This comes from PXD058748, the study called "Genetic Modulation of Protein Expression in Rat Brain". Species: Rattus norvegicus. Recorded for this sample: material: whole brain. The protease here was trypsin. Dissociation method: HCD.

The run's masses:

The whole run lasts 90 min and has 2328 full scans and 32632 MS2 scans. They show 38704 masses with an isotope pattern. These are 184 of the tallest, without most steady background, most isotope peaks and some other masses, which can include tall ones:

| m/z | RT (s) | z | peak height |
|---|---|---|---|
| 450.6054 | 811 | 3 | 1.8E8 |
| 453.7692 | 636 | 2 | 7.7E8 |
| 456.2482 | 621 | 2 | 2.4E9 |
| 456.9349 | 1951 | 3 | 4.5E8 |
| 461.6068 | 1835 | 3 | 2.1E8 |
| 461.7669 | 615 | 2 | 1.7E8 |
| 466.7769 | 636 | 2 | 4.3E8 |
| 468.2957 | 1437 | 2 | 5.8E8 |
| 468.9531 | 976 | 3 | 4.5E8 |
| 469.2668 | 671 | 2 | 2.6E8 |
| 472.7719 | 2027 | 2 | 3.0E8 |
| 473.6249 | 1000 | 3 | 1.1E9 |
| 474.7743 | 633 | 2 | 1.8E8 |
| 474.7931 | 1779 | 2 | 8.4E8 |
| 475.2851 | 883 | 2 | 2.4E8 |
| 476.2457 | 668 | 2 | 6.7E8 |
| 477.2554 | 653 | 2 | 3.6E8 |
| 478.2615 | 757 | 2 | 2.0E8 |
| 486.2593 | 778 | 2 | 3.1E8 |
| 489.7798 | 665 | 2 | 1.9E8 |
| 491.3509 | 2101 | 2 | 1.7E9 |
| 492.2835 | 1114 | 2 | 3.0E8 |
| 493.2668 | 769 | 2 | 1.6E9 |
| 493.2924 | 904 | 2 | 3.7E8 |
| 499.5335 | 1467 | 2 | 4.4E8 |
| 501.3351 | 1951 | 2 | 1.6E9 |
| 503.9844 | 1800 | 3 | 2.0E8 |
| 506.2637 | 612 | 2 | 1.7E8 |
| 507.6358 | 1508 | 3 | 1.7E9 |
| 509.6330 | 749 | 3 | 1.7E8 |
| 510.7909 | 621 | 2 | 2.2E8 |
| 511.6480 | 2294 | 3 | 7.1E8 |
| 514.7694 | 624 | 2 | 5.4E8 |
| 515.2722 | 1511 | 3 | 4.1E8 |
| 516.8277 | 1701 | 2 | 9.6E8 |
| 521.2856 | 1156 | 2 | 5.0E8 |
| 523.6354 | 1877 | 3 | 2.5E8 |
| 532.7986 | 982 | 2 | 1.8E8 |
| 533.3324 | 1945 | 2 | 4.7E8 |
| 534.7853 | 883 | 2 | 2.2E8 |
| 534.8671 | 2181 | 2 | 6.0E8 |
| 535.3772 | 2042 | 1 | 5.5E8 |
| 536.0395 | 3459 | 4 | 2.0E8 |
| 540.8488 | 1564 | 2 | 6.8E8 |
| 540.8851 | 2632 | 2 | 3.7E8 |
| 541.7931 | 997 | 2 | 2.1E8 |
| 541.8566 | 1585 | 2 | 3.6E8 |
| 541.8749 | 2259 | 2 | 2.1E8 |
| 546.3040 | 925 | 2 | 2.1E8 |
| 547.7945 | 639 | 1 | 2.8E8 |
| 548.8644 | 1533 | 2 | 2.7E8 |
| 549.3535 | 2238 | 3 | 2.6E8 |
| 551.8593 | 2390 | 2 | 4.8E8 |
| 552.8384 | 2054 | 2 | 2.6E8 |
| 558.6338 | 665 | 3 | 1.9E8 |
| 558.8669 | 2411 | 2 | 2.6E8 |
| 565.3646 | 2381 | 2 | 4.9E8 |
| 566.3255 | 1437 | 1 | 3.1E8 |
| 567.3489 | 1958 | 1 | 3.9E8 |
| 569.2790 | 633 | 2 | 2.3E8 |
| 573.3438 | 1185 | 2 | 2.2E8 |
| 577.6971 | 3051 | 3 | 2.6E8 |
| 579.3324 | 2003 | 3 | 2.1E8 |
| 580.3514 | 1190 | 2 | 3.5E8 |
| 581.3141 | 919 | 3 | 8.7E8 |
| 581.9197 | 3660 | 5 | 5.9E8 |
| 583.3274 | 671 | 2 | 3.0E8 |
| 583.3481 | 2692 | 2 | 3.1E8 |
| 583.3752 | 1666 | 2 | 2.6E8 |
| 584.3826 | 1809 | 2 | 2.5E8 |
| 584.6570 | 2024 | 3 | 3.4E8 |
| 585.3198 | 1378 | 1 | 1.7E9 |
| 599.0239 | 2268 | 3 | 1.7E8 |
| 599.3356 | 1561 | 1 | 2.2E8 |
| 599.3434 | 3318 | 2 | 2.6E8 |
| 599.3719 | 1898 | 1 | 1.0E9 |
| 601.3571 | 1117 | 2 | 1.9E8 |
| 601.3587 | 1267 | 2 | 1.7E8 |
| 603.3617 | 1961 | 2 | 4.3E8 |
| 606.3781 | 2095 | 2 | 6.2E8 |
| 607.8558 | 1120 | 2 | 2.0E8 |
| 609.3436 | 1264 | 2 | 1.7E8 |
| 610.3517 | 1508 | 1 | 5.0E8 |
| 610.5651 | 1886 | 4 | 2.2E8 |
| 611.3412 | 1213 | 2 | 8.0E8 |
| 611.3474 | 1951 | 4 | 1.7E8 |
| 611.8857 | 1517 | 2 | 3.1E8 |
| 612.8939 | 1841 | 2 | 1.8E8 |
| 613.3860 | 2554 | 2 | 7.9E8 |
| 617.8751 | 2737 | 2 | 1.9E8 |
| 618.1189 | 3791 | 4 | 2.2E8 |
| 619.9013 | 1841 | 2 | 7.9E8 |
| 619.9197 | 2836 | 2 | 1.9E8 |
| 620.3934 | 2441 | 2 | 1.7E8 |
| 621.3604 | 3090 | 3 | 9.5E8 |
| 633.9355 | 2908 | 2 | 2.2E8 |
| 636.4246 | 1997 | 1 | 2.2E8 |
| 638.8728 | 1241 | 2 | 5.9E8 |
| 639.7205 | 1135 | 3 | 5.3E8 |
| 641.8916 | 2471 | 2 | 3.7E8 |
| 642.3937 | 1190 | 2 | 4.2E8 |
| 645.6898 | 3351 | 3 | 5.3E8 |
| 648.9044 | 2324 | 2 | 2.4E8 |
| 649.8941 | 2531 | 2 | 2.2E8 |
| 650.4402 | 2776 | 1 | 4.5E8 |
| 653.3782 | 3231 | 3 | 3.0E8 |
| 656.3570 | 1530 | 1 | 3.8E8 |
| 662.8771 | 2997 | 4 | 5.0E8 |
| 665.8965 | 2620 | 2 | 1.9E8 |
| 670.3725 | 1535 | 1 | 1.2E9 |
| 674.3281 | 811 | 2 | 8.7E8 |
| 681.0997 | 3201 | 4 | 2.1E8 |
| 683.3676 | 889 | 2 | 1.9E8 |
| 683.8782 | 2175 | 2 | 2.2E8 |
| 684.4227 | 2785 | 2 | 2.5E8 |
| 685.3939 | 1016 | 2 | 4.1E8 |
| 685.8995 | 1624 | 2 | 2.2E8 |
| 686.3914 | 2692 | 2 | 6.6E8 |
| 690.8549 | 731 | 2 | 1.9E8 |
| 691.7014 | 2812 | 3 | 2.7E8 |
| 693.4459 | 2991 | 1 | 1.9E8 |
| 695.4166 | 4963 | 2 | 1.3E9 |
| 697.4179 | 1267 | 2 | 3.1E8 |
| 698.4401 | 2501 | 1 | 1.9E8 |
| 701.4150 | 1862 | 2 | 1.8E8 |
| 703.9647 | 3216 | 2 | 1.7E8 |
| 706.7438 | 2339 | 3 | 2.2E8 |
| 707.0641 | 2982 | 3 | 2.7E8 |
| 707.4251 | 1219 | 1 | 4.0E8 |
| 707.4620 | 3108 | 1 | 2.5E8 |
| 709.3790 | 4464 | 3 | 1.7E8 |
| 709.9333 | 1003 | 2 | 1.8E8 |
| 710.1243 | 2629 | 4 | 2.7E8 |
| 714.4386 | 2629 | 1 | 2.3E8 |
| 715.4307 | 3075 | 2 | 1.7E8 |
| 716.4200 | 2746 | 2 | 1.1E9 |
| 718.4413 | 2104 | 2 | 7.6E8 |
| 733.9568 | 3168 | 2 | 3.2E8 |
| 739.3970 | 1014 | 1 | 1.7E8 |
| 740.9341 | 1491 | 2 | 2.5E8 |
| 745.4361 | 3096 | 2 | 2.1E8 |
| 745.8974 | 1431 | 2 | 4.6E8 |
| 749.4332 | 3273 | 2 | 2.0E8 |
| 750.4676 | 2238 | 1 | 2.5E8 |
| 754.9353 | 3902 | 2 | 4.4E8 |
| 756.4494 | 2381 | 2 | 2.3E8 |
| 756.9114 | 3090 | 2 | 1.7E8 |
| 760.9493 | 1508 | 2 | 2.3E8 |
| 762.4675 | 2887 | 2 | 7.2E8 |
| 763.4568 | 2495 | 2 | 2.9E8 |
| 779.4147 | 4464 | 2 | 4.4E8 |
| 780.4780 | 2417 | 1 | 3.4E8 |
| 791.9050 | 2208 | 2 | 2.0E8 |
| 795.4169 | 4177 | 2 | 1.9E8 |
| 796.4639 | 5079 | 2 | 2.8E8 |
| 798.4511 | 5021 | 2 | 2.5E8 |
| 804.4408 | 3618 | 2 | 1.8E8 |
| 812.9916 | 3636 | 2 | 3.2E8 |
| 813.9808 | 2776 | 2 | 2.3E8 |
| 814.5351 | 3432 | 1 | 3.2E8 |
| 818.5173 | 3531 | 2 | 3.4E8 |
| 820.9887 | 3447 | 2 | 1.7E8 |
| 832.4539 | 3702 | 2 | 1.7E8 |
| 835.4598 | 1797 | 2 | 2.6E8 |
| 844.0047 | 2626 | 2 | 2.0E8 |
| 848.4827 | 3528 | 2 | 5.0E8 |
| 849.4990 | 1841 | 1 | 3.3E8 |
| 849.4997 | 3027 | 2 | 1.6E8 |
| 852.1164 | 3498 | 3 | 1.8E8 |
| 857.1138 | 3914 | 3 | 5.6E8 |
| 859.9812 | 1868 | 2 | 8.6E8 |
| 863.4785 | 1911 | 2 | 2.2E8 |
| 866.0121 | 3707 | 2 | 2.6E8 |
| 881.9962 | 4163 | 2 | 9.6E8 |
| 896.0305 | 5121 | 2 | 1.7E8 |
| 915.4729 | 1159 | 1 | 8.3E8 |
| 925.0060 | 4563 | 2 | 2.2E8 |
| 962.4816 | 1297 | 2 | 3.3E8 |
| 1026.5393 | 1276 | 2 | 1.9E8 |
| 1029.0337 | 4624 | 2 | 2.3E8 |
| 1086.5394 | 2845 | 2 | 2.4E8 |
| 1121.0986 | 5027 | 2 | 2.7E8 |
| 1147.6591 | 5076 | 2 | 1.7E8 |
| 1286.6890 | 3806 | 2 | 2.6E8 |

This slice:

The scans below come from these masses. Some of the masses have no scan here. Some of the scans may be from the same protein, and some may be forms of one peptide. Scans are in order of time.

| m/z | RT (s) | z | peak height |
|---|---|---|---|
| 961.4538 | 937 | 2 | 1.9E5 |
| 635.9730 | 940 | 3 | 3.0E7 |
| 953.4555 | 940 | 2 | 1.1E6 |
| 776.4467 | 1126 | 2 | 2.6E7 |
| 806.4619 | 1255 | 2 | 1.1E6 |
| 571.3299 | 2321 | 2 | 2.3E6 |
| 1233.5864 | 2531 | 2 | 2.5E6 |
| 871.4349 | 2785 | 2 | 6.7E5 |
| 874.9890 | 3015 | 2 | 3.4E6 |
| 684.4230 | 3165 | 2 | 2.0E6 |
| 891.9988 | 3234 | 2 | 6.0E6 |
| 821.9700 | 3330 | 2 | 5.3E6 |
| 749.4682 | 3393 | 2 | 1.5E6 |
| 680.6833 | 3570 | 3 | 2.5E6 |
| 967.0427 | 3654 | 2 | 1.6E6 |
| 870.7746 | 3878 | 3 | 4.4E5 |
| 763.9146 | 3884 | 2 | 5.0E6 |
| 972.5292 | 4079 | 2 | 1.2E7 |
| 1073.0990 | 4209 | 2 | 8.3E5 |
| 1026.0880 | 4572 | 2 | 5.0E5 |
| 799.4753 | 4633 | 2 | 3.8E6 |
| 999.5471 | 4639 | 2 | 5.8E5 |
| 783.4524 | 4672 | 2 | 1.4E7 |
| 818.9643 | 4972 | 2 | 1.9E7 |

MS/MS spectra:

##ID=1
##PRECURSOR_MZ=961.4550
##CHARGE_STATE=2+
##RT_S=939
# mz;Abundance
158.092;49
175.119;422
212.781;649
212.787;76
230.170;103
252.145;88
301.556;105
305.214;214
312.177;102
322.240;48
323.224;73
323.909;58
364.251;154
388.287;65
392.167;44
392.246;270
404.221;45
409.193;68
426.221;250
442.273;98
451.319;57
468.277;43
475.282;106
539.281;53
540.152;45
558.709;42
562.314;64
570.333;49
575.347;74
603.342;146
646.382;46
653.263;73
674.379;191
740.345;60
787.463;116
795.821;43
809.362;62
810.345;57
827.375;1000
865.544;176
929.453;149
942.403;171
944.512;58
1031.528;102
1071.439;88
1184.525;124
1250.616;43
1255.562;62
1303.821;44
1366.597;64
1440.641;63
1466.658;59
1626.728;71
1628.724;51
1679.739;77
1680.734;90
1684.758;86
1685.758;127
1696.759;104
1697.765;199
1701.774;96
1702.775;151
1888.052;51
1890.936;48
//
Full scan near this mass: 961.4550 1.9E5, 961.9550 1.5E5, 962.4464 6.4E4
Ranking:
  [TMTpro]-SM[Oxidation]QAIEDSGQENHR (confidence 99%)
Source protein: Long-chain-fatty-acid--CoA ligase 6 (Acsl6, P33124)
What each peak is: y1-NH3 158.092; y1 175.119; tag ion 305.214; y2 312.177; a1 364.251; b1 392.246; y3-NH3 409.193; y3 426.221; b2-CH4SO 475.282; b2 539.281; b3-CH4SO 603.342; b4-CH4SO 674.379; y6 740.345; b5-CH4SO 787.463; y7-H2O 809.362; y7-NH3 810.345; y7 827.375; prec-CH4SO^2 929.453; y8 942.403; b7-CH4SO 1031.528; y9 1071.439; y10 1184.525; y11 1255.562; y12-NH3 1366.597; y13-CH4SO 1466.658

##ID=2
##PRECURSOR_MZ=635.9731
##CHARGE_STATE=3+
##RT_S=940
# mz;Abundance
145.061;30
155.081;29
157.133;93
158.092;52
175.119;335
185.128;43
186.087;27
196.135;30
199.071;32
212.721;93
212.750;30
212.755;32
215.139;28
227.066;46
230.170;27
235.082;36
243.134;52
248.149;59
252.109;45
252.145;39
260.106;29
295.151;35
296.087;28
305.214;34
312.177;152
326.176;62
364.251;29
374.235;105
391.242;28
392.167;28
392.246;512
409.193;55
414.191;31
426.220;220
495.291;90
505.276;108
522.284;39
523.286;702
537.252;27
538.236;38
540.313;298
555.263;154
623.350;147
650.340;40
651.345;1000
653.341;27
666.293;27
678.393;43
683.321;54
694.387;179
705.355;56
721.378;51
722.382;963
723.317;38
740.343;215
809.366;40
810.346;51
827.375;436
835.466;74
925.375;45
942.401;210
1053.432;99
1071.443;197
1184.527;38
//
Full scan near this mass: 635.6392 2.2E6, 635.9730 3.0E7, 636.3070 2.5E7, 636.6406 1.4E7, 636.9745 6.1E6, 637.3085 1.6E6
Compared with scan 1, the neutral mass is about 16.00 Da lighter. Shared peaks include that scan's y1, y2, y3, y6, y7, y8, y9 and y10. Shifted by that mass: that scan's b2 to 523.286.
Ranking:
  [TMTpro]-SMQAIEDSGQENHR (confidence 99%)
Source protein: Long-chain-fatty-acid--CoA ligase 6 (Acsl6, P33124)
What each peak is: internal-SG 145.061; internal-AI-CO 157.133; y1-NH3 158.092; y1 175.119; internal-AI 185.128; internal-GQ 186.087; internal-IE-CO 215.139; internal-IE 243.134; internal-NH 252.109; internal-MQ 260.106; y2-NH3 295.151; tag ion 305.214; y2 312.177; a1 364.251; b1 392.246; y3-NH3 409.193; y7^2 414.191; y3 426.220; a2 495.291; b2-H2O 505.276; b2 523.286; y4-H2O 537.252; y4-NH3 538.236; y4 555.263; a3 623.350; b3 651.345; y5-NH3 666.293; y5 683.321; a4 694.387; b4-NH3 705.355; b4 722.382; y6-NH3 723.317; y6 740.343; y7-H2O 809.366; y7-NH3 810.346; y7 827.375; b5 835.466; y8-NH3 925.375; y8 942.401; y9-H2O 1053.432; y9 1071.443; y10 1184.527

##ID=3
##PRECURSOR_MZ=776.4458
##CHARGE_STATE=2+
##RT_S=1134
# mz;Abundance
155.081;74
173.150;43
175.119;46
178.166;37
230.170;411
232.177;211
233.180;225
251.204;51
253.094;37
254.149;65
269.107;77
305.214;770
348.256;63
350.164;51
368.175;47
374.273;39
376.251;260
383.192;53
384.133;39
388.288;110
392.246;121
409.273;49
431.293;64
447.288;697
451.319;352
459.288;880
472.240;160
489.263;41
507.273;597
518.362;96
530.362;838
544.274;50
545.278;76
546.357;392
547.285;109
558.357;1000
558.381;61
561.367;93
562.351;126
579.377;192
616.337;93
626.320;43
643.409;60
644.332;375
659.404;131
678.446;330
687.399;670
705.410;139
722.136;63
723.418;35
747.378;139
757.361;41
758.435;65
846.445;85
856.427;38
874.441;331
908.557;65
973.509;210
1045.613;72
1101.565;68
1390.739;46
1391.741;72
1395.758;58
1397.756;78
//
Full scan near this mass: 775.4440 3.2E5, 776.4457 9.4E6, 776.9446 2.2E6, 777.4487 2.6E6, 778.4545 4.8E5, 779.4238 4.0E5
Ranking:
  [TMTpro]-SDHMVVQK[TMTpro] (confidence 99%)
Source protein: AP-3 complex subunit beta (Ap3b2, A0ABK0LE23)
What each peak is: tag ion 305.214; internal-HMV 368.175; internal-DHM 384.133; b1 392.246; y1 451.319; b2-H2O 489.263; b2 507.273; y2-H2O 561.367; y2-NH3 562.351; y2 579.377; a3 616.337; b3-H2O 626.320; b3 644.332; y3 678.446; b4-H2O 757.361; a5 846.445; b5-H2O 856.427; b5 874.441; y5 908.557; b6 973.509; y6 1045.613; b7 1101.565

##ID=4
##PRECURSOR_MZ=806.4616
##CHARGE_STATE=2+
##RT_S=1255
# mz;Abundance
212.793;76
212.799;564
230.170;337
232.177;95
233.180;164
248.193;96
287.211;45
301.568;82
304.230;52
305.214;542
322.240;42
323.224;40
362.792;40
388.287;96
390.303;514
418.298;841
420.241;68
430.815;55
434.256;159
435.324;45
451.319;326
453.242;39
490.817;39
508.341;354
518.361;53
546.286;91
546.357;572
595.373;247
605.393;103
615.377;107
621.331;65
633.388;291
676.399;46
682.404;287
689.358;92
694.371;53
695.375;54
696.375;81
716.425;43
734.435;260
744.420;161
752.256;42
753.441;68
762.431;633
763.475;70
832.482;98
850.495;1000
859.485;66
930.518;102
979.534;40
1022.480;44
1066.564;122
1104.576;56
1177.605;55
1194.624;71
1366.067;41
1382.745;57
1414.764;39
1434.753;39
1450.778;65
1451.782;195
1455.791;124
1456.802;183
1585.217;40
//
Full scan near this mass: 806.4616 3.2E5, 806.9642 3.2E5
Ranking:
  [TMTpro]-LQSEPASSGK[TMTpro] (confidence 99%)
Source protein: Exosome RNA helicase MTR4 (Mtrex, A0A8I5ZXU0)
What each peak is: tag ion 305.214; a1 390.303; b1 418.298; y1 451.319; y2 508.341; a2 518.361; b2 546.357; y3 595.373; a3 605.393; b3-H2O 615.377; b3 633.388; y4 682.404; a4 734.435; b4-H2O 744.420; y5 753.441; b4 762.431; y6-H2O 832.482; y6 850.495; b5 859.485; b6 930.518; y7 979.534; y8 1066.564; b8 1104.576; y9-NH3 1177.605; y9 1194.624

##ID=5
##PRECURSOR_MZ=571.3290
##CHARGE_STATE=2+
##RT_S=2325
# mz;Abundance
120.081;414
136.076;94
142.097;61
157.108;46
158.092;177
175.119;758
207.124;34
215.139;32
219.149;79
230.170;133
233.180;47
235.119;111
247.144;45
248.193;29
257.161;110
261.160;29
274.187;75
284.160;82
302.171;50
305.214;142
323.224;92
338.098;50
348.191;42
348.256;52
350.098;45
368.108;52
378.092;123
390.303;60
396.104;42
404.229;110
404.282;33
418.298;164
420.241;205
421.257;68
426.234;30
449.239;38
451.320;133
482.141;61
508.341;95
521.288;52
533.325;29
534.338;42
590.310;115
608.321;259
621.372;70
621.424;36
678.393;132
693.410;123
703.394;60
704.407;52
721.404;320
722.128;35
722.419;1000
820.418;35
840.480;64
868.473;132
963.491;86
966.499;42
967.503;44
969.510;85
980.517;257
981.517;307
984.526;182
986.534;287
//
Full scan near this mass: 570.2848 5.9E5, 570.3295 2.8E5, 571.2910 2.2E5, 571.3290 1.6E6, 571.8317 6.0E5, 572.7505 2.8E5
Ranking:
  [TMTpro]-DTSLFVR (confidence 99%)
Source protein: Sterile alpha motif domain containing 9 like (Samd9l, A0A8I6AKY8)
What each peak is: immonium F 120.081; y1-H2O 157.108; y1-NH3 158.092; y1 175.119; internal-FV-CO 219.149; internal-FV 247.144; y2-NH3 257.161; internal-LF 261.160; y2 274.187; internal-TSL-H2O 284.160; internal-TSL 302.171; tag ion 305.214; internal-SLF 348.191; y3-NH3 404.229; b1 420.241; y3 421.257; internal-TSLF 449.239; b2 521.288; y4 534.338; b3-H2O 590.310; b3 608.321; y5 621.372; a4 693.410; b4-H2O 703.394; y6-H2O 704.407; b4 721.404; y6 722.419; a5 840.480; b5 868.473

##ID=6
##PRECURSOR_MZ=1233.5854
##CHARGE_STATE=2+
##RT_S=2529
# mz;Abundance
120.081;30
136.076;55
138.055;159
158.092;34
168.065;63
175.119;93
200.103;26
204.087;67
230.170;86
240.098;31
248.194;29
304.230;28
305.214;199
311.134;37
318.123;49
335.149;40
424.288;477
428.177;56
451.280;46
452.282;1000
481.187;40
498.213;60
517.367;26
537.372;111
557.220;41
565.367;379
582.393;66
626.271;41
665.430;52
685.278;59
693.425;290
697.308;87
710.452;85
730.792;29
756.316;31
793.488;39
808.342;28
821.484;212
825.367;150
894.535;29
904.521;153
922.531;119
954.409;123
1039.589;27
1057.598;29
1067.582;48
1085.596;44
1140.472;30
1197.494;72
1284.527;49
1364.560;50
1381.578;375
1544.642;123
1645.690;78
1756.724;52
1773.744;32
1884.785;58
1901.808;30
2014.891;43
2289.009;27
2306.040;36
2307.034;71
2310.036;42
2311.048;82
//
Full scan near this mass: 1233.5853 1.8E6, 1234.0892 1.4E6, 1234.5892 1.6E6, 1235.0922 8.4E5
Ranking:
  [TMTpro]-FIQQTYPSGGEEQAQYC[Carbamidomethyl]R (confidence 99%)
Source protein: Programmed cell death 6-interacting protein (Pdcd6ip, Q9QZA2)
What each peak is: immonium F 120.081; immonium Y 136.076; y1-NH3 158.092; y1 175.119; internal-QA 200.103; tag ion 305.214; y2-NH3 318.123; y2 335.149; a1 424.288; internal-PSGGE 428.177; b1 452.282; y3-NH3 481.187; y3 498.213; a2 537.372; internal-PSGGEE 557.220; b2 565.367; y4 626.271; a3 665.430; b3 693.425; y5 697.308; a4 793.488; y6-NH3 808.342; b4 821.484; y6 825.367; a5 894.535; b5-H2O 904.521; b5 922.531; y7 954.409; a6 1057.598; b6-H2O 1067.582; b6 1085.596; y9 1140.472; y10 1197.494; y11 1284.527; y12-NH3 1364.560; y12 1381.578; y13 1544.642; y14 1645.690; y15-NH3 1756.724; y15 1773.744; y16-NH3 1884.785; y16 1901.808; y17 2014.891

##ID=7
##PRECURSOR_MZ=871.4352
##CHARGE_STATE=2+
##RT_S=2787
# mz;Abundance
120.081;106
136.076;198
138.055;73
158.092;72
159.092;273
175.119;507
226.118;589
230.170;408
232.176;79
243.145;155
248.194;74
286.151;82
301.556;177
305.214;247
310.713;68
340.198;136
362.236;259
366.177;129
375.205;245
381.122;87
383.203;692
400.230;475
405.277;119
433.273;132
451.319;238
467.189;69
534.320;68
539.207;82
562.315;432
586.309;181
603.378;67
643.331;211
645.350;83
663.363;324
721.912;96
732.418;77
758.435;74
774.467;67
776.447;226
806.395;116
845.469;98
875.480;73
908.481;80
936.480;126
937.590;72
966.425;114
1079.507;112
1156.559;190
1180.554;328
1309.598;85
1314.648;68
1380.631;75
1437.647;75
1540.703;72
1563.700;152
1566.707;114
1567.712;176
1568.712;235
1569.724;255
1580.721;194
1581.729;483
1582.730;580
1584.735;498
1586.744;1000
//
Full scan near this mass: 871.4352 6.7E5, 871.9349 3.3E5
Ranking:
  [TMTpro]-GAETLC[Carbamidomethyl]YGWPQR (confidence 99%)
Source protein: Pleckstrin and Sec7 domain containing (Psd, A0A8I6GKK2)
What each peak is: immonium Y 136.076; y1-NH3 158.092; immonium W 159.092; y1 175.119; internal-PQ 226.118; y2-NH3 286.151; tag ion 305.214; b1 362.236; internal-C[Carbamidomethyl]YG 381.122; y3-NH3 383.203; y3 400.230; a2 405.277; b2 433.273; a3 534.320; b3 562.315; y4 586.309; y5 643.331; b4-H2O 645.350; b4 663.363; b5-H2O 758.435; b5 776.447; y6 806.395; a6 908.481; b6 936.480; y7 966.425; y8 1079.507; b8 1156.559; y9 1180.554; y10 1309.598; y11 1380.631

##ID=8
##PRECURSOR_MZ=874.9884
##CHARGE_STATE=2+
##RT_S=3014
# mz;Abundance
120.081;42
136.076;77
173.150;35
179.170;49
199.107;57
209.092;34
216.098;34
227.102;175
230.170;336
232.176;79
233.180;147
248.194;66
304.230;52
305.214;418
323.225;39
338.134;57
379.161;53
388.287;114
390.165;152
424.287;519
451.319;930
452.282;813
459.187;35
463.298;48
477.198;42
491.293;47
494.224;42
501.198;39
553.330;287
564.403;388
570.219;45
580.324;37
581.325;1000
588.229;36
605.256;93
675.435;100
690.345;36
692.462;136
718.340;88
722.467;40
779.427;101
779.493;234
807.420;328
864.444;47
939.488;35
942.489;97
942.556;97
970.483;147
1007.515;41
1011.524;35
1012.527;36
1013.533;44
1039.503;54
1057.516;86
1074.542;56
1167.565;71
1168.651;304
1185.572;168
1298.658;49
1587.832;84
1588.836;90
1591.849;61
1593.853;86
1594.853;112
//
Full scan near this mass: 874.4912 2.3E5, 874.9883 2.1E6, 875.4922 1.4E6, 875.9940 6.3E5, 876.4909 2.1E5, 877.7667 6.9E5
Ranking:
  [TMTpro]-FEPEYSQIK[TMTpro] (confidence 99%)
Source protein: La ribonucleoprotein 1, translational regulator (Larp1, A0A8I6GJC3)
What each peak is: immonium F 120.081; immonium Y 136.076; internal-EP-CO 199.107; internal-EP-H2O 209.092; internal-SQ 216.098; internal-EP 227.102; tag ion 305.214; internal-YSQ 379.161; internal-PEY 390.165; a1 424.287; y1 451.319; b1 452.282; internal-PEYS 477.198; a2 553.330; y2 564.403; b2 581.325; internal-PEYSQ 605.256; y3-NH3 675.435; y3 692.462; internal-PEYSQI 718.340; a4 779.427; y4 779.493; b4 807.420; a5 942.489; y5 942.556; b5 970.483; b6-H2O 1039.503; b6 1057.516; b7-H2O 1167.565; y7 1168.651; b7 1185.572; b8 1298.658

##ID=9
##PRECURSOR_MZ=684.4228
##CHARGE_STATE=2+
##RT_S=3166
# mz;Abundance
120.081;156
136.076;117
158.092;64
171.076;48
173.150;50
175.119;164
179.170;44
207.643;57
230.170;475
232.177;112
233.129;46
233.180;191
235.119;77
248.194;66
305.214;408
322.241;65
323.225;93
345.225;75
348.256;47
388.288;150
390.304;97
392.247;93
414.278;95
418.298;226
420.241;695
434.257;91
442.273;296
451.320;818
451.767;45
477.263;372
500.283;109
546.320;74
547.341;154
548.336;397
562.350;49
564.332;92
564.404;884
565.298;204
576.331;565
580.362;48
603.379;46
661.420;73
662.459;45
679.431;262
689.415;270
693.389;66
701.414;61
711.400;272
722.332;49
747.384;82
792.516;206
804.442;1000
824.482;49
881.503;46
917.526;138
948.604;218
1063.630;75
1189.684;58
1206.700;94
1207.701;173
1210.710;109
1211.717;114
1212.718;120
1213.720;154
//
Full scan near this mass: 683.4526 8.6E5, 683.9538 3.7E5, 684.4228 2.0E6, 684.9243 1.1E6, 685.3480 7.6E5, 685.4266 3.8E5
Ranking:
  [TMTpro]-DGVLDLK[TMTpro] (confidence 99%)
Source protein: Transcription factor E2F5 (E2f5, Q62814)
What each peak is: tag ion 305.214; a1 392.247; b1 420.241; y1 451.320; b2 477.263; a3 548.336; y2 564.404; b3 576.331; y3-H2O 661.420; y3 679.431; b4 689.415; y4 792.516; b5 804.442; b6 917.526; y6 948.604

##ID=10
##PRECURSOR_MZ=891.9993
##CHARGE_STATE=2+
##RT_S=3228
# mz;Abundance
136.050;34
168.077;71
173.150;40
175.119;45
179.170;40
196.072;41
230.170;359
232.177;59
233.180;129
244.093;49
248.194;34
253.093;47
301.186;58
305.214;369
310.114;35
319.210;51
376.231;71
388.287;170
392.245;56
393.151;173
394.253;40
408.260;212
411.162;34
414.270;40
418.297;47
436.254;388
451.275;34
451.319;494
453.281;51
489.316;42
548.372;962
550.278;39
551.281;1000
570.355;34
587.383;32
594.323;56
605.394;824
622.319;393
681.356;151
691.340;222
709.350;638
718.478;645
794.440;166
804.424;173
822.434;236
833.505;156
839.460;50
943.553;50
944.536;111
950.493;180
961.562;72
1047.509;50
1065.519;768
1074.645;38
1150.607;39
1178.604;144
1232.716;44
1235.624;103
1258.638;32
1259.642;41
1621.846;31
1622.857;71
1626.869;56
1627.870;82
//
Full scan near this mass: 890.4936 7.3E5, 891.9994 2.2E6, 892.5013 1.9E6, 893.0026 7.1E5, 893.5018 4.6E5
Ranking:
  [TMTpro]-MDASIQDLGPK[TMTpro] (confidence 99%)
Source protein: TBC1 domain family member 24 (Tbc1d24, A0A0G2K5B0)
What each peak is: internal-QD 244.093; tag ion 305.214; a1 408.260; b1 436.254; y1 451.319; y2 548.372; b2 551.281; y3-H2O 587.383; a3 594.323; y3 605.394; b3 622.319; a4 681.356; b4-H2O 691.340; b4 709.350; y4 718.478; a5 794.440; b5-H2O 804.424; b5 822.434; y5 833.505; y6-H2O 943.553; y6-NH3 944.536; b6 950.493; y6 961.562; b7-H2O 1047.509; b7 1065.519; y7 1074.645; a8 1150.607; b8 1178.604; y9 1232.716; b9 1235.624

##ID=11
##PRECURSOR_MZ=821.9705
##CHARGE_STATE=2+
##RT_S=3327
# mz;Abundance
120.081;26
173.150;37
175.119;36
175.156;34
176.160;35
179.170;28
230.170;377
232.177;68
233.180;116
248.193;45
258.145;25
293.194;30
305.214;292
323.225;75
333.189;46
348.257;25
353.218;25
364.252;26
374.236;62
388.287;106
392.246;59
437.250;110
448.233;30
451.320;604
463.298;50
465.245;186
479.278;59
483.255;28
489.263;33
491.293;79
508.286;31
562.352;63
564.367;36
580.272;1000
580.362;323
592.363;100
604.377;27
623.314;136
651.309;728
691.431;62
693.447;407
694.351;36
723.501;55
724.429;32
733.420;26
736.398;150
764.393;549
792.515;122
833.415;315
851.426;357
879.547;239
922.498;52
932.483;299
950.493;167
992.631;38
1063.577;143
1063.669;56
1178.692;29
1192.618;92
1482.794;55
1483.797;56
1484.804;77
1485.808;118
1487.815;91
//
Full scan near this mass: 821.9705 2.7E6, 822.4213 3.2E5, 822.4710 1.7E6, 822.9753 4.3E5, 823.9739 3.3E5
Ranking:
  [TMTpro]-C[Carbamidomethyl]DAISVLEK[TMTpro] (confidence 99%)
Source protein: Cytoplasmic dynein 1 light intermediate chain 1 (Dync1li1, Q9QXU8)
What each peak is: tag ion 305.214; a1 437.250; y1 451.320; b1 465.245; y2-H2O 562.352; b2 580.272; y2 580.362; a3 623.314; b3 651.309; y3 693.447; a4 736.398; b4 764.393; y4 792.515; b5-H2O 833.415; b5 851.426; y5 879.547; a6 922.498; b6-H2O 932.483; b6 950.493; y6 992.631; b7 1063.577; y7 1063.669; y8 1178.692; b8 1192.618

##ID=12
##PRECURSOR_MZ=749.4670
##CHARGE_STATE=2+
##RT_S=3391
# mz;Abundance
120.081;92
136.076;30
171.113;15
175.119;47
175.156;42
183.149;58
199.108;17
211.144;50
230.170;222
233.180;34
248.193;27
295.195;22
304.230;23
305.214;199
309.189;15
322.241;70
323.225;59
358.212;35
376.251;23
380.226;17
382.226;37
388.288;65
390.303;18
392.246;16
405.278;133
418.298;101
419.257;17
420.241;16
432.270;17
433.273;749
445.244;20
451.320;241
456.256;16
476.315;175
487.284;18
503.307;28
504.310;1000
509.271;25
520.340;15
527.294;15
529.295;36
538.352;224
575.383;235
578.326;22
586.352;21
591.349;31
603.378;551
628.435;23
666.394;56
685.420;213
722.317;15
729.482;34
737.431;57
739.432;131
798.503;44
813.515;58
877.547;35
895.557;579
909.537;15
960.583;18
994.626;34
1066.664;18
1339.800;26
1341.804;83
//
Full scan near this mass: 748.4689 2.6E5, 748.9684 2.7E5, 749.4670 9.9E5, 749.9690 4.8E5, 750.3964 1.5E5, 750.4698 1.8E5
Ranking:
  [TMTpro]-QAVPLFSK[TMTpro] (confidence 99%)
Source protein: Apoptosis inhibitor 5 (Api5, B1WC49)
What each peak is: immonium F 120.081; internal-AV 171.113; internal-PL-CO 183.149; internal-PL 211.144; tag ion 305.214; internal-PLF 358.212; a1 405.278; b1 433.273; internal-PLFS 445.244; y1 451.320; a2 476.315; b2-NH3 487.284; b2 504.310; y2-H2O 520.340; y2 538.352; a3 575.383; b3-NH3 586.352; b3 603.378; y3 685.420; y4 798.503; b5 813.515; y5-H2O 877.547; y5 895.557; b6 960.583; y6 994.626

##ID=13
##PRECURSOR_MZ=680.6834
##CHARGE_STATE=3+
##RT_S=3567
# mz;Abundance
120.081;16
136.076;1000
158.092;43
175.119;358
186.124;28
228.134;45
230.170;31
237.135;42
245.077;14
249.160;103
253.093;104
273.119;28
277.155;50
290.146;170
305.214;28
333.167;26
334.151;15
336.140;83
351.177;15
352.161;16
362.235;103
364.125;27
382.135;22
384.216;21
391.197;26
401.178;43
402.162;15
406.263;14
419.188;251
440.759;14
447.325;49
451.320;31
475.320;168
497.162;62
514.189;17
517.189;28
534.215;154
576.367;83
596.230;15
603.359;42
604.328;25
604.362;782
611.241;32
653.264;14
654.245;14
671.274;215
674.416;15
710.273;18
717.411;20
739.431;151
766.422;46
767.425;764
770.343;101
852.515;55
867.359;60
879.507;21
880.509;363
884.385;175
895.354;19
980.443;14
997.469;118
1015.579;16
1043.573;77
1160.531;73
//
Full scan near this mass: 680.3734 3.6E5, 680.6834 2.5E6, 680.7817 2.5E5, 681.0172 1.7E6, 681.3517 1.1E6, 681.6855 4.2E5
Ranking:
  [TMTpro]-GLEYLYLNVHDEDR (confidence 99%)
Source protein: Cytoplasmic dynein 1 light intermediate chain 1 (Dync1li1, Q9QXU8)
What each peak is: immonium Y 136.076; y1-NH3 158.092; y1 175.119; internal-LN 228.134; internal-VH 237.135; internal-DE 245.077; internal-YL-CO 249.160; internal-HD 253.093; y2-NH3 273.119; internal-YL 277.155; y2 290.146; tag ion 305.214; y5^2 336.140; internal-NVH 351.177; internal-VHD 352.161; b1 362.235; internal-HDE-H2O 364.125; internal-HDE 382.135; internal-YLN 391.197; y3-H2O 401.178; y3-NH3 402.162; y3 419.188; a2 447.325; b2 475.320; internal-HDED 497.162; y4-NH3 517.189; y4 534.215; a3 576.367; b3 604.362; y5-H2O 653.264; y5-NH3 654.245; y5 671.274; a4 739.431; b4 767.425; y6 770.343; a5 852.515; y7-NH3 867.359; b5 880.509; y7 884.385; y8-NH3 980.443; y8 997.469; a6 1015.579; b6 1043.573; y9 1160.531

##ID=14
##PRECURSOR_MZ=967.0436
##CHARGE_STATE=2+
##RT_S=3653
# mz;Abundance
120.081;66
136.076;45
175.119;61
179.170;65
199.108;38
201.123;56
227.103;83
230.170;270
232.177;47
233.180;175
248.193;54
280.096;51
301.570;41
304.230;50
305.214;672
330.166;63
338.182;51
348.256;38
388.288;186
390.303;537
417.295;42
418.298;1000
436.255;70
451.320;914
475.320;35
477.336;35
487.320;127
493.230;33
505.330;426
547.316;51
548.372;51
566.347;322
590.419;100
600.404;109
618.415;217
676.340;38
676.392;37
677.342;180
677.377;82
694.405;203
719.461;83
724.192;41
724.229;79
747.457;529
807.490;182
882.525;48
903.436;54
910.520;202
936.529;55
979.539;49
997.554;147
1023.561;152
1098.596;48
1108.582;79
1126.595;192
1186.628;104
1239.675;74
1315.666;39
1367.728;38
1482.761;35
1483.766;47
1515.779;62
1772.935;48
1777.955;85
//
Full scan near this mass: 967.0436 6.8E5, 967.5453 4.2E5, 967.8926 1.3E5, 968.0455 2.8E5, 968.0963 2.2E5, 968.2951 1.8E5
Ranking:
  [TMTpro]-ISLEYSELQDK[TMTpro] (confidence 99%)
Source protein: E3 ubiquitin-protein ligase BRE1B (Rnf40, Q8CJB9)
What each peak is: immonium Y 136.076; internal-SL 201.123; tag ion 305.214; internal-SLE 330.166; a1 390.303; b1 418.298; y1 451.320; a2 477.336; b2-H2O 487.320; internal-SLEY 493.230; b2 505.330; y2 566.347; a3 590.419; b3-H2O 600.404; b3 618.415; y3-H2O 676.392; y3-NH3 677.377; y3 694.405; a4 719.461; b4 747.457; y4 807.490; a5 882.525; b5 910.520; y5 936.529; b6-H2O 979.539; b6 997.554; y6 1023.561; a7 1098.596; b7-H2O 1108.582; b7 1126.595; y7 1186.628; b8 1239.675; y8 1315.666; b9 1367.728; b10 1482.761; b10 M+1 1483.766; y10 1515.779

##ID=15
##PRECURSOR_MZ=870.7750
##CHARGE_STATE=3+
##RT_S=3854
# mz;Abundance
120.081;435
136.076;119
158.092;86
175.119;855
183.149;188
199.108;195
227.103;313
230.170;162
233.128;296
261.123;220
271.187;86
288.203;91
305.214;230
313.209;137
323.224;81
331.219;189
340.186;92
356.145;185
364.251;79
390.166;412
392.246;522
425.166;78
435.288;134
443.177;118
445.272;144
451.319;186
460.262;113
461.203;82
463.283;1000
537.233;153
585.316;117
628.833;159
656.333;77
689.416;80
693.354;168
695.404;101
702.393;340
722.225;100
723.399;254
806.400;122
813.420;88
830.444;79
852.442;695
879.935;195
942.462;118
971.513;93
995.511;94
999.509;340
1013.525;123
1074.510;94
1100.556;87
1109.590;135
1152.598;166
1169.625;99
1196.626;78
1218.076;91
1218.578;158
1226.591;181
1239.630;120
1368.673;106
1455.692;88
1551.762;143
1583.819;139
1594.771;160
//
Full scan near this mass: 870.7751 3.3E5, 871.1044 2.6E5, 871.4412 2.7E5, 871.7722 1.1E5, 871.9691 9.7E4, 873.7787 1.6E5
Ranking:
  [TMTpro]-SAPYEFPEESPIEQLEERR (confidence 99%)
Source protein: AMP deaminase 2 (Ampd2, Q02356)
What each peak is: immonium F 120.081; immonium Y 136.076; y1-NH3 158.092; y1 175.119; internal-PE-CO 199.108; internal-PE 227.103; internal-PY-CO 233.128; internal-PY 261.123; tag ion 305.214; y2-H2O 313.209; y2 331.219; internal-PIE 340.186; internal-PEE 356.145; a1 364.251; internal-PYE 390.166; b1 392.246; a2 435.288; internal-PEES 443.177; b2-H2O 445.272; y3 460.262; internal-APYE 461.203; b2 463.283; internal-PYEF 537.233; y9^2 585.316; y10^2 628.833; y11^2 693.354; a4 695.404; y5 702.393; b4 723.399; y13^2 806.400; y6-NH3 813.420; y6 830.444; b5 852.442; y14^2 879.935; y7-NH3 942.462; a6 971.513; b6 999.509; y17^2 1074.510; y9-NH3 1152.598; y9 1169.625; y10-NH3 1239.630; y11-NH3 1368.673; y13-NH3 1594.771

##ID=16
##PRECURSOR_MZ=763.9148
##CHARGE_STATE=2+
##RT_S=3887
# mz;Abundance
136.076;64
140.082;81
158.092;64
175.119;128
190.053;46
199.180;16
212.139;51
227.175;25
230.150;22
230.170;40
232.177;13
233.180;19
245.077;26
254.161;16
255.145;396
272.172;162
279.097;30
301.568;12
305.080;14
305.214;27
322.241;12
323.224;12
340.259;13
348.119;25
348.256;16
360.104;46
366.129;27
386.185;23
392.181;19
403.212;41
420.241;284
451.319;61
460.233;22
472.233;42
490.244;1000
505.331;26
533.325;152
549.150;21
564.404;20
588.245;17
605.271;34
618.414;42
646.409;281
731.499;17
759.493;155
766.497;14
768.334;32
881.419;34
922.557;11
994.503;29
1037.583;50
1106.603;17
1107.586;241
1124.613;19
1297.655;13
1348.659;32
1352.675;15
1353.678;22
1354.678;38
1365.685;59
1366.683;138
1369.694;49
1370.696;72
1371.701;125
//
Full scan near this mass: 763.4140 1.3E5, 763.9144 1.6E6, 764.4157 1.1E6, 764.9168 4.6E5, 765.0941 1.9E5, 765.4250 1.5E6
Ranking:
  [TMTpro]-DLLIYDSMPR (confidence 99%)
Source protein: Beta-1-syntrophin (Sntb1, A6HRH8)
What each peak is: immonium Y 136.076; y1-NH3 158.092; y1 175.119; internal-LL-CO 199.180; internal-LL 227.175; y2-H2O 254.161; y2-NH3 255.145; y2 272.172; internal-YD 279.097; tag ion 305.214; internal-LLI 340.259; internal-YDS-H2O 348.119; internal-YDS 366.129; y3-NH3 386.185; internal-IYD 392.181; y3 403.212; b1 420.241; y4-H2O 472.233; y4 490.244; a2 505.331; b2 533.325; y5-NH3 588.245; y5 605.271; a3 618.414; b3 646.409; a4 731.499; b4 759.493; y6 768.334; y7 881.419; b5 922.557; y8 994.503; b6 1037.583; b7-H2O 1106.603; y9 1107.586; b7 1124.613

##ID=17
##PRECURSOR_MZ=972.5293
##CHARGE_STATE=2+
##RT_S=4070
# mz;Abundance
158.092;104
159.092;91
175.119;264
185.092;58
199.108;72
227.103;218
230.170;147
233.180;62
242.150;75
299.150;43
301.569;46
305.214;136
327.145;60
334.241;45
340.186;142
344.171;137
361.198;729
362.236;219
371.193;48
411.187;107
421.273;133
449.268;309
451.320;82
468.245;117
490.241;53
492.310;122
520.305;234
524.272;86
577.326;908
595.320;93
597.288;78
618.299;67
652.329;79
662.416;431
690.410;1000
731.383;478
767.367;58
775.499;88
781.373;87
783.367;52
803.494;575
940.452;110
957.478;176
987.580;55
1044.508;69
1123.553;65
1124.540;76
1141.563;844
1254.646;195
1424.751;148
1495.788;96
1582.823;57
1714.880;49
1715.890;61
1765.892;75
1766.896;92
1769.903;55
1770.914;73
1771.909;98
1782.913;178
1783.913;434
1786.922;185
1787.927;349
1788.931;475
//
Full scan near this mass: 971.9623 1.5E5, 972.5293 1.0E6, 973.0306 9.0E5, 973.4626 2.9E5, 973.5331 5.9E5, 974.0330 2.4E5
Ranking:
  [TMTpro]-GSAGLLPSPELQEWR (confidence 99%)
Source protein: 55 kDa erythrocyte membrane protein (Mpp1, Q6F6B2)
What each peak is: y1-NH3 158.092; immonium W 159.092; y1 175.119; internal-PS 185.092; internal-PE-CO 199.108; internal-PE 227.103; internal-LQ 242.150; tag ion 305.214; a1 334.241; internal-PEL 340.186; y2-NH3 344.171; y2 361.198; b1 362.236; internal-ELQ 371.193; internal-PSPE 411.187; a2 421.273; b2 449.268; internal-PELQ 468.245; y3 490.241; a3 492.310; b3 520.305; internal-PSPEL 524.272; b4 577.326; internal-PELQE 597.288; y4 618.299; internal-PSPELQ 652.329; a5 662.416; b5 690.410; y5 731.383; a6 775.499; internal-PELQEW 783.367; b6 803.494; y7-NH3 940.452; y7 957.478; b8 987.580; y8 1044.508; y9-H2O 1123.553; y9-NH3 1124.540; y9 1141.563; y10 1254.646; y12 1424.751; y13 1495.788; y14 1582.823

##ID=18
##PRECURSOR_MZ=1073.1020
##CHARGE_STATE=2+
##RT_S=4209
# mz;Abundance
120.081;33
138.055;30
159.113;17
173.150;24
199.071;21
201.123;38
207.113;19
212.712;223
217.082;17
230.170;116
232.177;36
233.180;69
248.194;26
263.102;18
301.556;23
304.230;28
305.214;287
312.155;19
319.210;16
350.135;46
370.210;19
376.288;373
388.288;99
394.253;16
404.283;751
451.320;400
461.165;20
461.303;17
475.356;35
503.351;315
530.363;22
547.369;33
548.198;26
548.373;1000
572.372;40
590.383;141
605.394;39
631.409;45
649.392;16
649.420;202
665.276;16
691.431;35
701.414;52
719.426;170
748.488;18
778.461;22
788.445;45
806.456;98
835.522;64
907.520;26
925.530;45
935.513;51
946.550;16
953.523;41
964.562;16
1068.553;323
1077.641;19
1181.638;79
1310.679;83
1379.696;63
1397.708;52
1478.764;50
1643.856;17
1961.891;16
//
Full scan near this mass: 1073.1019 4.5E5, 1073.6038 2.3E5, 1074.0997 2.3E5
Ranking:
  [TMTpro]-VVSESFDLESVTPK[TMTpro] (confidence 99%)
Source protein: Dedicator of cytokinesis 2 (Dock2, A0A8I5ZRT6)
What each peak is: immonium F 120.081; internal-SE-H2O 199.071; internal-VT 201.123; internal-SE 217.082; internal-FD 263.102; tag ion 305.214; internal-SFD 350.135; a1 376.288; b1 404.283; y1 451.320; a2 475.356; b2 503.351; y2-H2O 530.363; y2 548.373; b3-H2O 572.372; b3 590.383; y3-H2O 631.409; y3 649.420; a4 691.431; b4-H2O 701.414; b4 719.426; y4 748.488; a5 778.461; b5-H2O 788.445; b5 806.456; y5 835.522; a6 925.530; b6-H2O 935.513; y6-H2O 946.550; b6 953.523; y6 964.562; b7 1068.553; y7 1077.641; b8 1181.638; b9 1310.679; b10-H2O 1379.696; b10 1397.708; b11-H2O 1478.764

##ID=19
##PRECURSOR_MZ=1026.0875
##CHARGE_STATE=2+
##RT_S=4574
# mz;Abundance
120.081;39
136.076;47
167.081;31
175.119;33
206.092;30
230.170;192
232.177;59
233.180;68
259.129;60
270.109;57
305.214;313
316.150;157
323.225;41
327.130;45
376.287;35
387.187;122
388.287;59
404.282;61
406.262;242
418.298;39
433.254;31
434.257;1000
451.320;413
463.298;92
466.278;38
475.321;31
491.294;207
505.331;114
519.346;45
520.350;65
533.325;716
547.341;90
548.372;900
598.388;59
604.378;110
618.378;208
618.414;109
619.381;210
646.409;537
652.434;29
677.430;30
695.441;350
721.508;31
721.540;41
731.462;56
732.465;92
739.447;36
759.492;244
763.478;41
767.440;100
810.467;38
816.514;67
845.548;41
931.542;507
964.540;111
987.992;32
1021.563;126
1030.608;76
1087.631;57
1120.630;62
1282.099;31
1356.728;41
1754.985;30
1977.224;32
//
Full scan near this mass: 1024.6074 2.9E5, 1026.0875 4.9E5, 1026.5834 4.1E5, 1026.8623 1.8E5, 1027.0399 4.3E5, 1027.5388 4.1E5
Ranking:
  [TMTpro]-EVLLGDVGPGDFPK[TMTpro] (confidence 99%)
Source protein: Acetyl-coenzyme A transporter 1 (Slc33a1, Q6AYY8)
What each peak is: immonium F 120.081; internal-PGD 270.109; tag ion 305.214; internal-GPGD 327.130; a1 406.262; b1 434.257; y1 451.320; a2 505.331; b2 533.325; y2 548.372; a3 618.414; b3 646.409; y3-H2O 677.430; y3 695.441; b4 759.492; y4 810.467; b5 816.514; b6 931.542; y6 964.540; y7 1021.563; b7 1030.608; b8 1087.631; y8 1120.630; b11 1356.728

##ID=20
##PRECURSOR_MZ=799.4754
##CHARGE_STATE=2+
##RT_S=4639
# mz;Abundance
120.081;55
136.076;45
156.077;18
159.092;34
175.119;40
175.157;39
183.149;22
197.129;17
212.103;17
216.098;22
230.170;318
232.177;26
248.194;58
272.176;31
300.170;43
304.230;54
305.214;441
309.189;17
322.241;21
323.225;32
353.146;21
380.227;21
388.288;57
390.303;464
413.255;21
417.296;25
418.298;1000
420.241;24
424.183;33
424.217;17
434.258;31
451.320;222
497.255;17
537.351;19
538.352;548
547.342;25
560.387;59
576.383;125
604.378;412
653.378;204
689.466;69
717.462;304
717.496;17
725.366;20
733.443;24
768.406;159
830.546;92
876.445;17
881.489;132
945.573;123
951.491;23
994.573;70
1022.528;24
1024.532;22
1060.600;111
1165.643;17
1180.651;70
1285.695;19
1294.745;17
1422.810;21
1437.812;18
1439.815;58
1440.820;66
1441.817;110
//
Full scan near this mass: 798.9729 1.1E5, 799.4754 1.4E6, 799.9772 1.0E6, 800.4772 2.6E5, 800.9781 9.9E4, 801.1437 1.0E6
Ranking:
  [TMTpro]-LWLLDDSK[TMTpro] (confidence 99%)
Source protein: Cytoplasmic protein (Nck1, A0A9K3Y859)
What each peak is: immonium W 159.092; internal-WL-CO 272.176; internal-WL 300.170; tag ion 305.214; a1 390.303; internal-WLL 413.255; b1 418.298; y1 451.320; y2 538.352; a2 576.383; b2 604.378; y3 653.378; a3 689.466; b3 717.462; y4 768.406; b4 830.546; y5 881.489; b5 945.573; y6 994.573; b6 1060.600; y7 1180.651

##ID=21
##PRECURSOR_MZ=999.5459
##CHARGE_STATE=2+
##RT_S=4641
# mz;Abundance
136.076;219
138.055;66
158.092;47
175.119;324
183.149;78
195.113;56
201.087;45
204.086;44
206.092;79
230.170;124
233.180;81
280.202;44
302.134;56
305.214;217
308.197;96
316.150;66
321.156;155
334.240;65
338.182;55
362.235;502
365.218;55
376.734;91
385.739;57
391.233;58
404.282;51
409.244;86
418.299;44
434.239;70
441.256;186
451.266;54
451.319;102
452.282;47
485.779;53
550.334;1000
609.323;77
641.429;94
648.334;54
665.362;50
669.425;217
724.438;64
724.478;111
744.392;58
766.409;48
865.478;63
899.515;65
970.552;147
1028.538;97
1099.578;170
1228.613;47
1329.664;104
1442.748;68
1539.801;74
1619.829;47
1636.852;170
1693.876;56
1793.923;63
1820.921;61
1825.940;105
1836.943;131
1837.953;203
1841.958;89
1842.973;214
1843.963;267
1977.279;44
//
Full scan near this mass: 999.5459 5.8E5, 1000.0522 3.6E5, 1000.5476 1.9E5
Ranking:
  [TMTpro]-GPPITEAYVTDVLYR (confidence 99%)
Source protein: Serine/threonine-protein kinase SMG1 (Smg1, A0A8I6GK52)
What each peak is: immonium Y 136.076; y1-NH3 158.092; y1 175.119; internal-PP 195.113; internal-EA 201.087; internal-TEA 302.134; tag ion 305.214; internal-PPI 308.197; internal-VTD 316.150; y2-NH3 321.156; a1 334.240; y2 338.182; b1 362.235; internal-PPIT 409.244; y3-NH3 434.239; y3 451.266; y4 550.334; internal-PPITEA 609.323; a4 641.429; y5-NH3 648.334; y5 665.362; b4 669.425; y6 766.409; y7 865.478; b6 899.515; b7 970.552; y8 1028.538; y9 1099.578; y10 1228.613; y11 1329.664; y12 1442.748; y13 1539.801; y14-NH3 1619.829; y14 1636.852

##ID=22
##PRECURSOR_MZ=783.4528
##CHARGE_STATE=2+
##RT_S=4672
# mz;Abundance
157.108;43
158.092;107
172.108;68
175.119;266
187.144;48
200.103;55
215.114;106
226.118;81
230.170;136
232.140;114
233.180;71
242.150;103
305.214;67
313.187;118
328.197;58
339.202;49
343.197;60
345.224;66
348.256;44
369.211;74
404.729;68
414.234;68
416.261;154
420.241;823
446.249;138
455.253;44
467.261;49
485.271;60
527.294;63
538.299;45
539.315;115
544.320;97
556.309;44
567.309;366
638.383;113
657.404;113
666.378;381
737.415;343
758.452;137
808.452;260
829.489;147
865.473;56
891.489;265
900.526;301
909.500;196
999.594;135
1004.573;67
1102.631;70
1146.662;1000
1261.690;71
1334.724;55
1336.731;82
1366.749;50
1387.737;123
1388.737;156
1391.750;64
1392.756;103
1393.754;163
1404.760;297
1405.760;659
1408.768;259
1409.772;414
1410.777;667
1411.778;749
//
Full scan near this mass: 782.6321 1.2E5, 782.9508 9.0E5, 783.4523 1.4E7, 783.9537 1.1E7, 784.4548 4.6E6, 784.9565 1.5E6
Ranking:
  [TMTpro]-DFVAATIQAIGR (confidence 99%)
Source protein: AP-3 complex subunit beta (Ap3b2, A0ABK0LE23)
What each peak is: y1-H2O 157.108; y1-NH3 158.092; internal-QA-CO 172.108; y1 175.119; internal-QA 200.103; y2-NH3 215.114; y2 232.140; internal-IQ 242.150; tag ion 305.214; internal-IQA 313.187; y3-NH3 328.197; internal-TIQ 343.197; y3 345.224; internal-ATIQ 414.234; y4 416.261; b1 420.241; y5-NH3 527.294; a2 539.315; y5 544.320; b2 567.309; a3 638.383; y6 657.404; b3 666.378; b4 737.415; y7 758.452; b5 808.452; y8 829.489; b6-H2O 891.489; y9 900.526; b6 909.500; y10 999.594; b7-H2O 1004.573; y11 1146.662

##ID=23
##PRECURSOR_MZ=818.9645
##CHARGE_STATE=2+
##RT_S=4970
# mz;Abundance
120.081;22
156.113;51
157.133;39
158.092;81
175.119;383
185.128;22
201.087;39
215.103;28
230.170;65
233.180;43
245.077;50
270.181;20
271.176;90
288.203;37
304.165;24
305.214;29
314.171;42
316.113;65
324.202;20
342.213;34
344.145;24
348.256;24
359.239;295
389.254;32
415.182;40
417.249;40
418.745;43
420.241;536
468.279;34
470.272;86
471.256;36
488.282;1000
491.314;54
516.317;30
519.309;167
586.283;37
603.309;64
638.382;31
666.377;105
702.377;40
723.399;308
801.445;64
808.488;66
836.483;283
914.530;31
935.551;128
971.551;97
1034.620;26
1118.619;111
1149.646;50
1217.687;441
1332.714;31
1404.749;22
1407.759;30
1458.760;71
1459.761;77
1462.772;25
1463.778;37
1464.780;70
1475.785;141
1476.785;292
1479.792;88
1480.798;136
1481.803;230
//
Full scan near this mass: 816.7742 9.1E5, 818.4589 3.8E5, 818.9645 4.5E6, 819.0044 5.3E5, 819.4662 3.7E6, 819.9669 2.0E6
Ranking:
  [TMTpro]-DVFGIVVDEAIR (confidence 99%)
Source protein: Cysteine sulfinic acid decarboxylase (Csad, Q64611)
What each peak is: immonium F 120.081; internal-AI-CO 157.133; y1-NH3 158.092; y1 175.119; internal-AI 185.128; internal-EA 201.087; internal-VD 215.103; internal-DE 245.077; internal-GIV 270.181; y2-NH3 271.176; y2 288.203; internal-VFG 304.165; tag ion 305.214; internal-VVD 314.171; internal-DEA 316.113; y3-NH3 342.213; internal-VDE 344.145; y3 359.239; internal-VDEA 415.182; internal-VFGI 417.249; b1 420.241; y4-H2O 470.272; y4-NH3 471.256; y4 488.282; a2 491.314; b2 519.309; y5-NH3 586.283; y5 603.309; a3 638.382; b3 666.377; y6 702.377; b4 723.399; y7 801.445; a5 808.488; b5 836.483; y8 914.530; b6 935.551; y9 971.551; b7 1034.620; y10 1118.619; b8 1149.646; y11 1217.687

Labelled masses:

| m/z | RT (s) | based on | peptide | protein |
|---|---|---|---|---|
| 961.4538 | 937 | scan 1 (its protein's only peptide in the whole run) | [TMTpro]-SM[Oxidation]QAIEDSGQENHR | Acsl6 (rests on one peptide) |
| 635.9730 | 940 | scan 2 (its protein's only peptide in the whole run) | [TMTpro]-SMQAIEDSGQENHR | Acsl6 (rests on one peptide) |
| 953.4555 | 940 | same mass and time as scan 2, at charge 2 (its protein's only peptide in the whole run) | [TMTpro]-SMQAIEDSGQENHR | Acsl6 (rests on one peptide) |
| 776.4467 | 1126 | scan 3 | [TMTpro]-SDHMVVQK[TMTpro] | Ap3b2 |
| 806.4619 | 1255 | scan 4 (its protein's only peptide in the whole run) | [TMTpro]-LQSEPASSGK[TMTpro] | Mtrex (rests on one peptide) |
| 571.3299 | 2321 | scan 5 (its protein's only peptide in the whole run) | [TMTpro]-DTSLFVR | Samd9l (rests on one peptide) |
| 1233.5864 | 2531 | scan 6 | [TMTpro]-FIQQTYPSGGEEQAQYC[Carbamidomethyl]R | Pdcd6ip |
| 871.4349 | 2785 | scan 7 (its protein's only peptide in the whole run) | [TMTpro]-GAETLC[Carbamidomethyl]YGWPQR | Psd (rests on one peptide) |
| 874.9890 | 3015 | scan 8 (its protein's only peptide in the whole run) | [TMTpro]-FEPEYSQIK[TMTpro] | Larp1 (rests on one peptide) |
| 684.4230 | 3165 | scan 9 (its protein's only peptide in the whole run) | [TMTpro]-DGVLDLK[TMTpro] | E2f5 (rests on one peptide) |
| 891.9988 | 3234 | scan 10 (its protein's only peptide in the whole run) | [TMTpro]-MDASIQDLGPK[TMTpro] | Tbc1d24 (rests on one peptide) |
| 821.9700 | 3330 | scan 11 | [TMTpro]-C[Carbamidomethyl]DAISVLEK[TMTpro] | Dync1li1 |
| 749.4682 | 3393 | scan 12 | [TMTpro]-QAVPLFSK[TMTpro] | Api5 |
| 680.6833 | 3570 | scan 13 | [TMTpro]-GLEYLYLNVHDEDR | Dync1li1 |
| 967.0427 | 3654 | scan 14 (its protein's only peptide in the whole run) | [TMTpro]-ISLEYSELQDK[TMTpro] | Rnf40 (rests on one peptide) |
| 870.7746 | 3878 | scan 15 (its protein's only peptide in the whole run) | [TMTpro]-SAPYEFPEESPIEQLEERR | Ampd2 (rests on one peptide) |
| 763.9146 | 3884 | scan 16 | [TMTpro]-DLLIYDSMPR | Sntb1 |
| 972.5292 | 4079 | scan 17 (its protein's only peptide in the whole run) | [TMTpro]-GSAGLLPSPELQEWR | Mpp1 (rests on one peptide) |
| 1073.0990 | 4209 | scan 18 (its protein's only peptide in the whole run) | [TMTpro]-VVSESFDLESVTPK[TMTpro] | Dock2 (rests on one peptide) |
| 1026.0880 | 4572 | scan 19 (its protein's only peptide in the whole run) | [TMTpro]-EVLLGDVGPGDFPK[TMTpro] | Slc33a1 (rests on one peptide) |
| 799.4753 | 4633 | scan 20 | [TMTpro]-LWLLDDSK[TMTpro] | Nck1 |
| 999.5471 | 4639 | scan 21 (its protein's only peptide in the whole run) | [TMTpro]-GPPITEAYVTDVLYR | Smg1 (rests on one peptide) |
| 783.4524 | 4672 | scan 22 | [TMTpro]-DFVAATIQAIGR | Ap3b2 |
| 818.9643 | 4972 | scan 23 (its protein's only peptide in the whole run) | [TMTpro]-DVFGIVVDEAIR | Csad (rests on one peptide) |

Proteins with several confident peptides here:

- Scans 3 and 22: 2 peptides of AP-3 complex subunit beta (Ap3b2, A0ABK0LE23). These scans cover residues 467-478 and 1050-1057 of its 1125 residues.
- Scans 11 and 13: 2 peptides of Cytoplasmic dynein 1 light intermediate chain 1 (Dync1li1, Q9QXU8). These scans cover residues 98-111 and 247-255 of its 523 residues.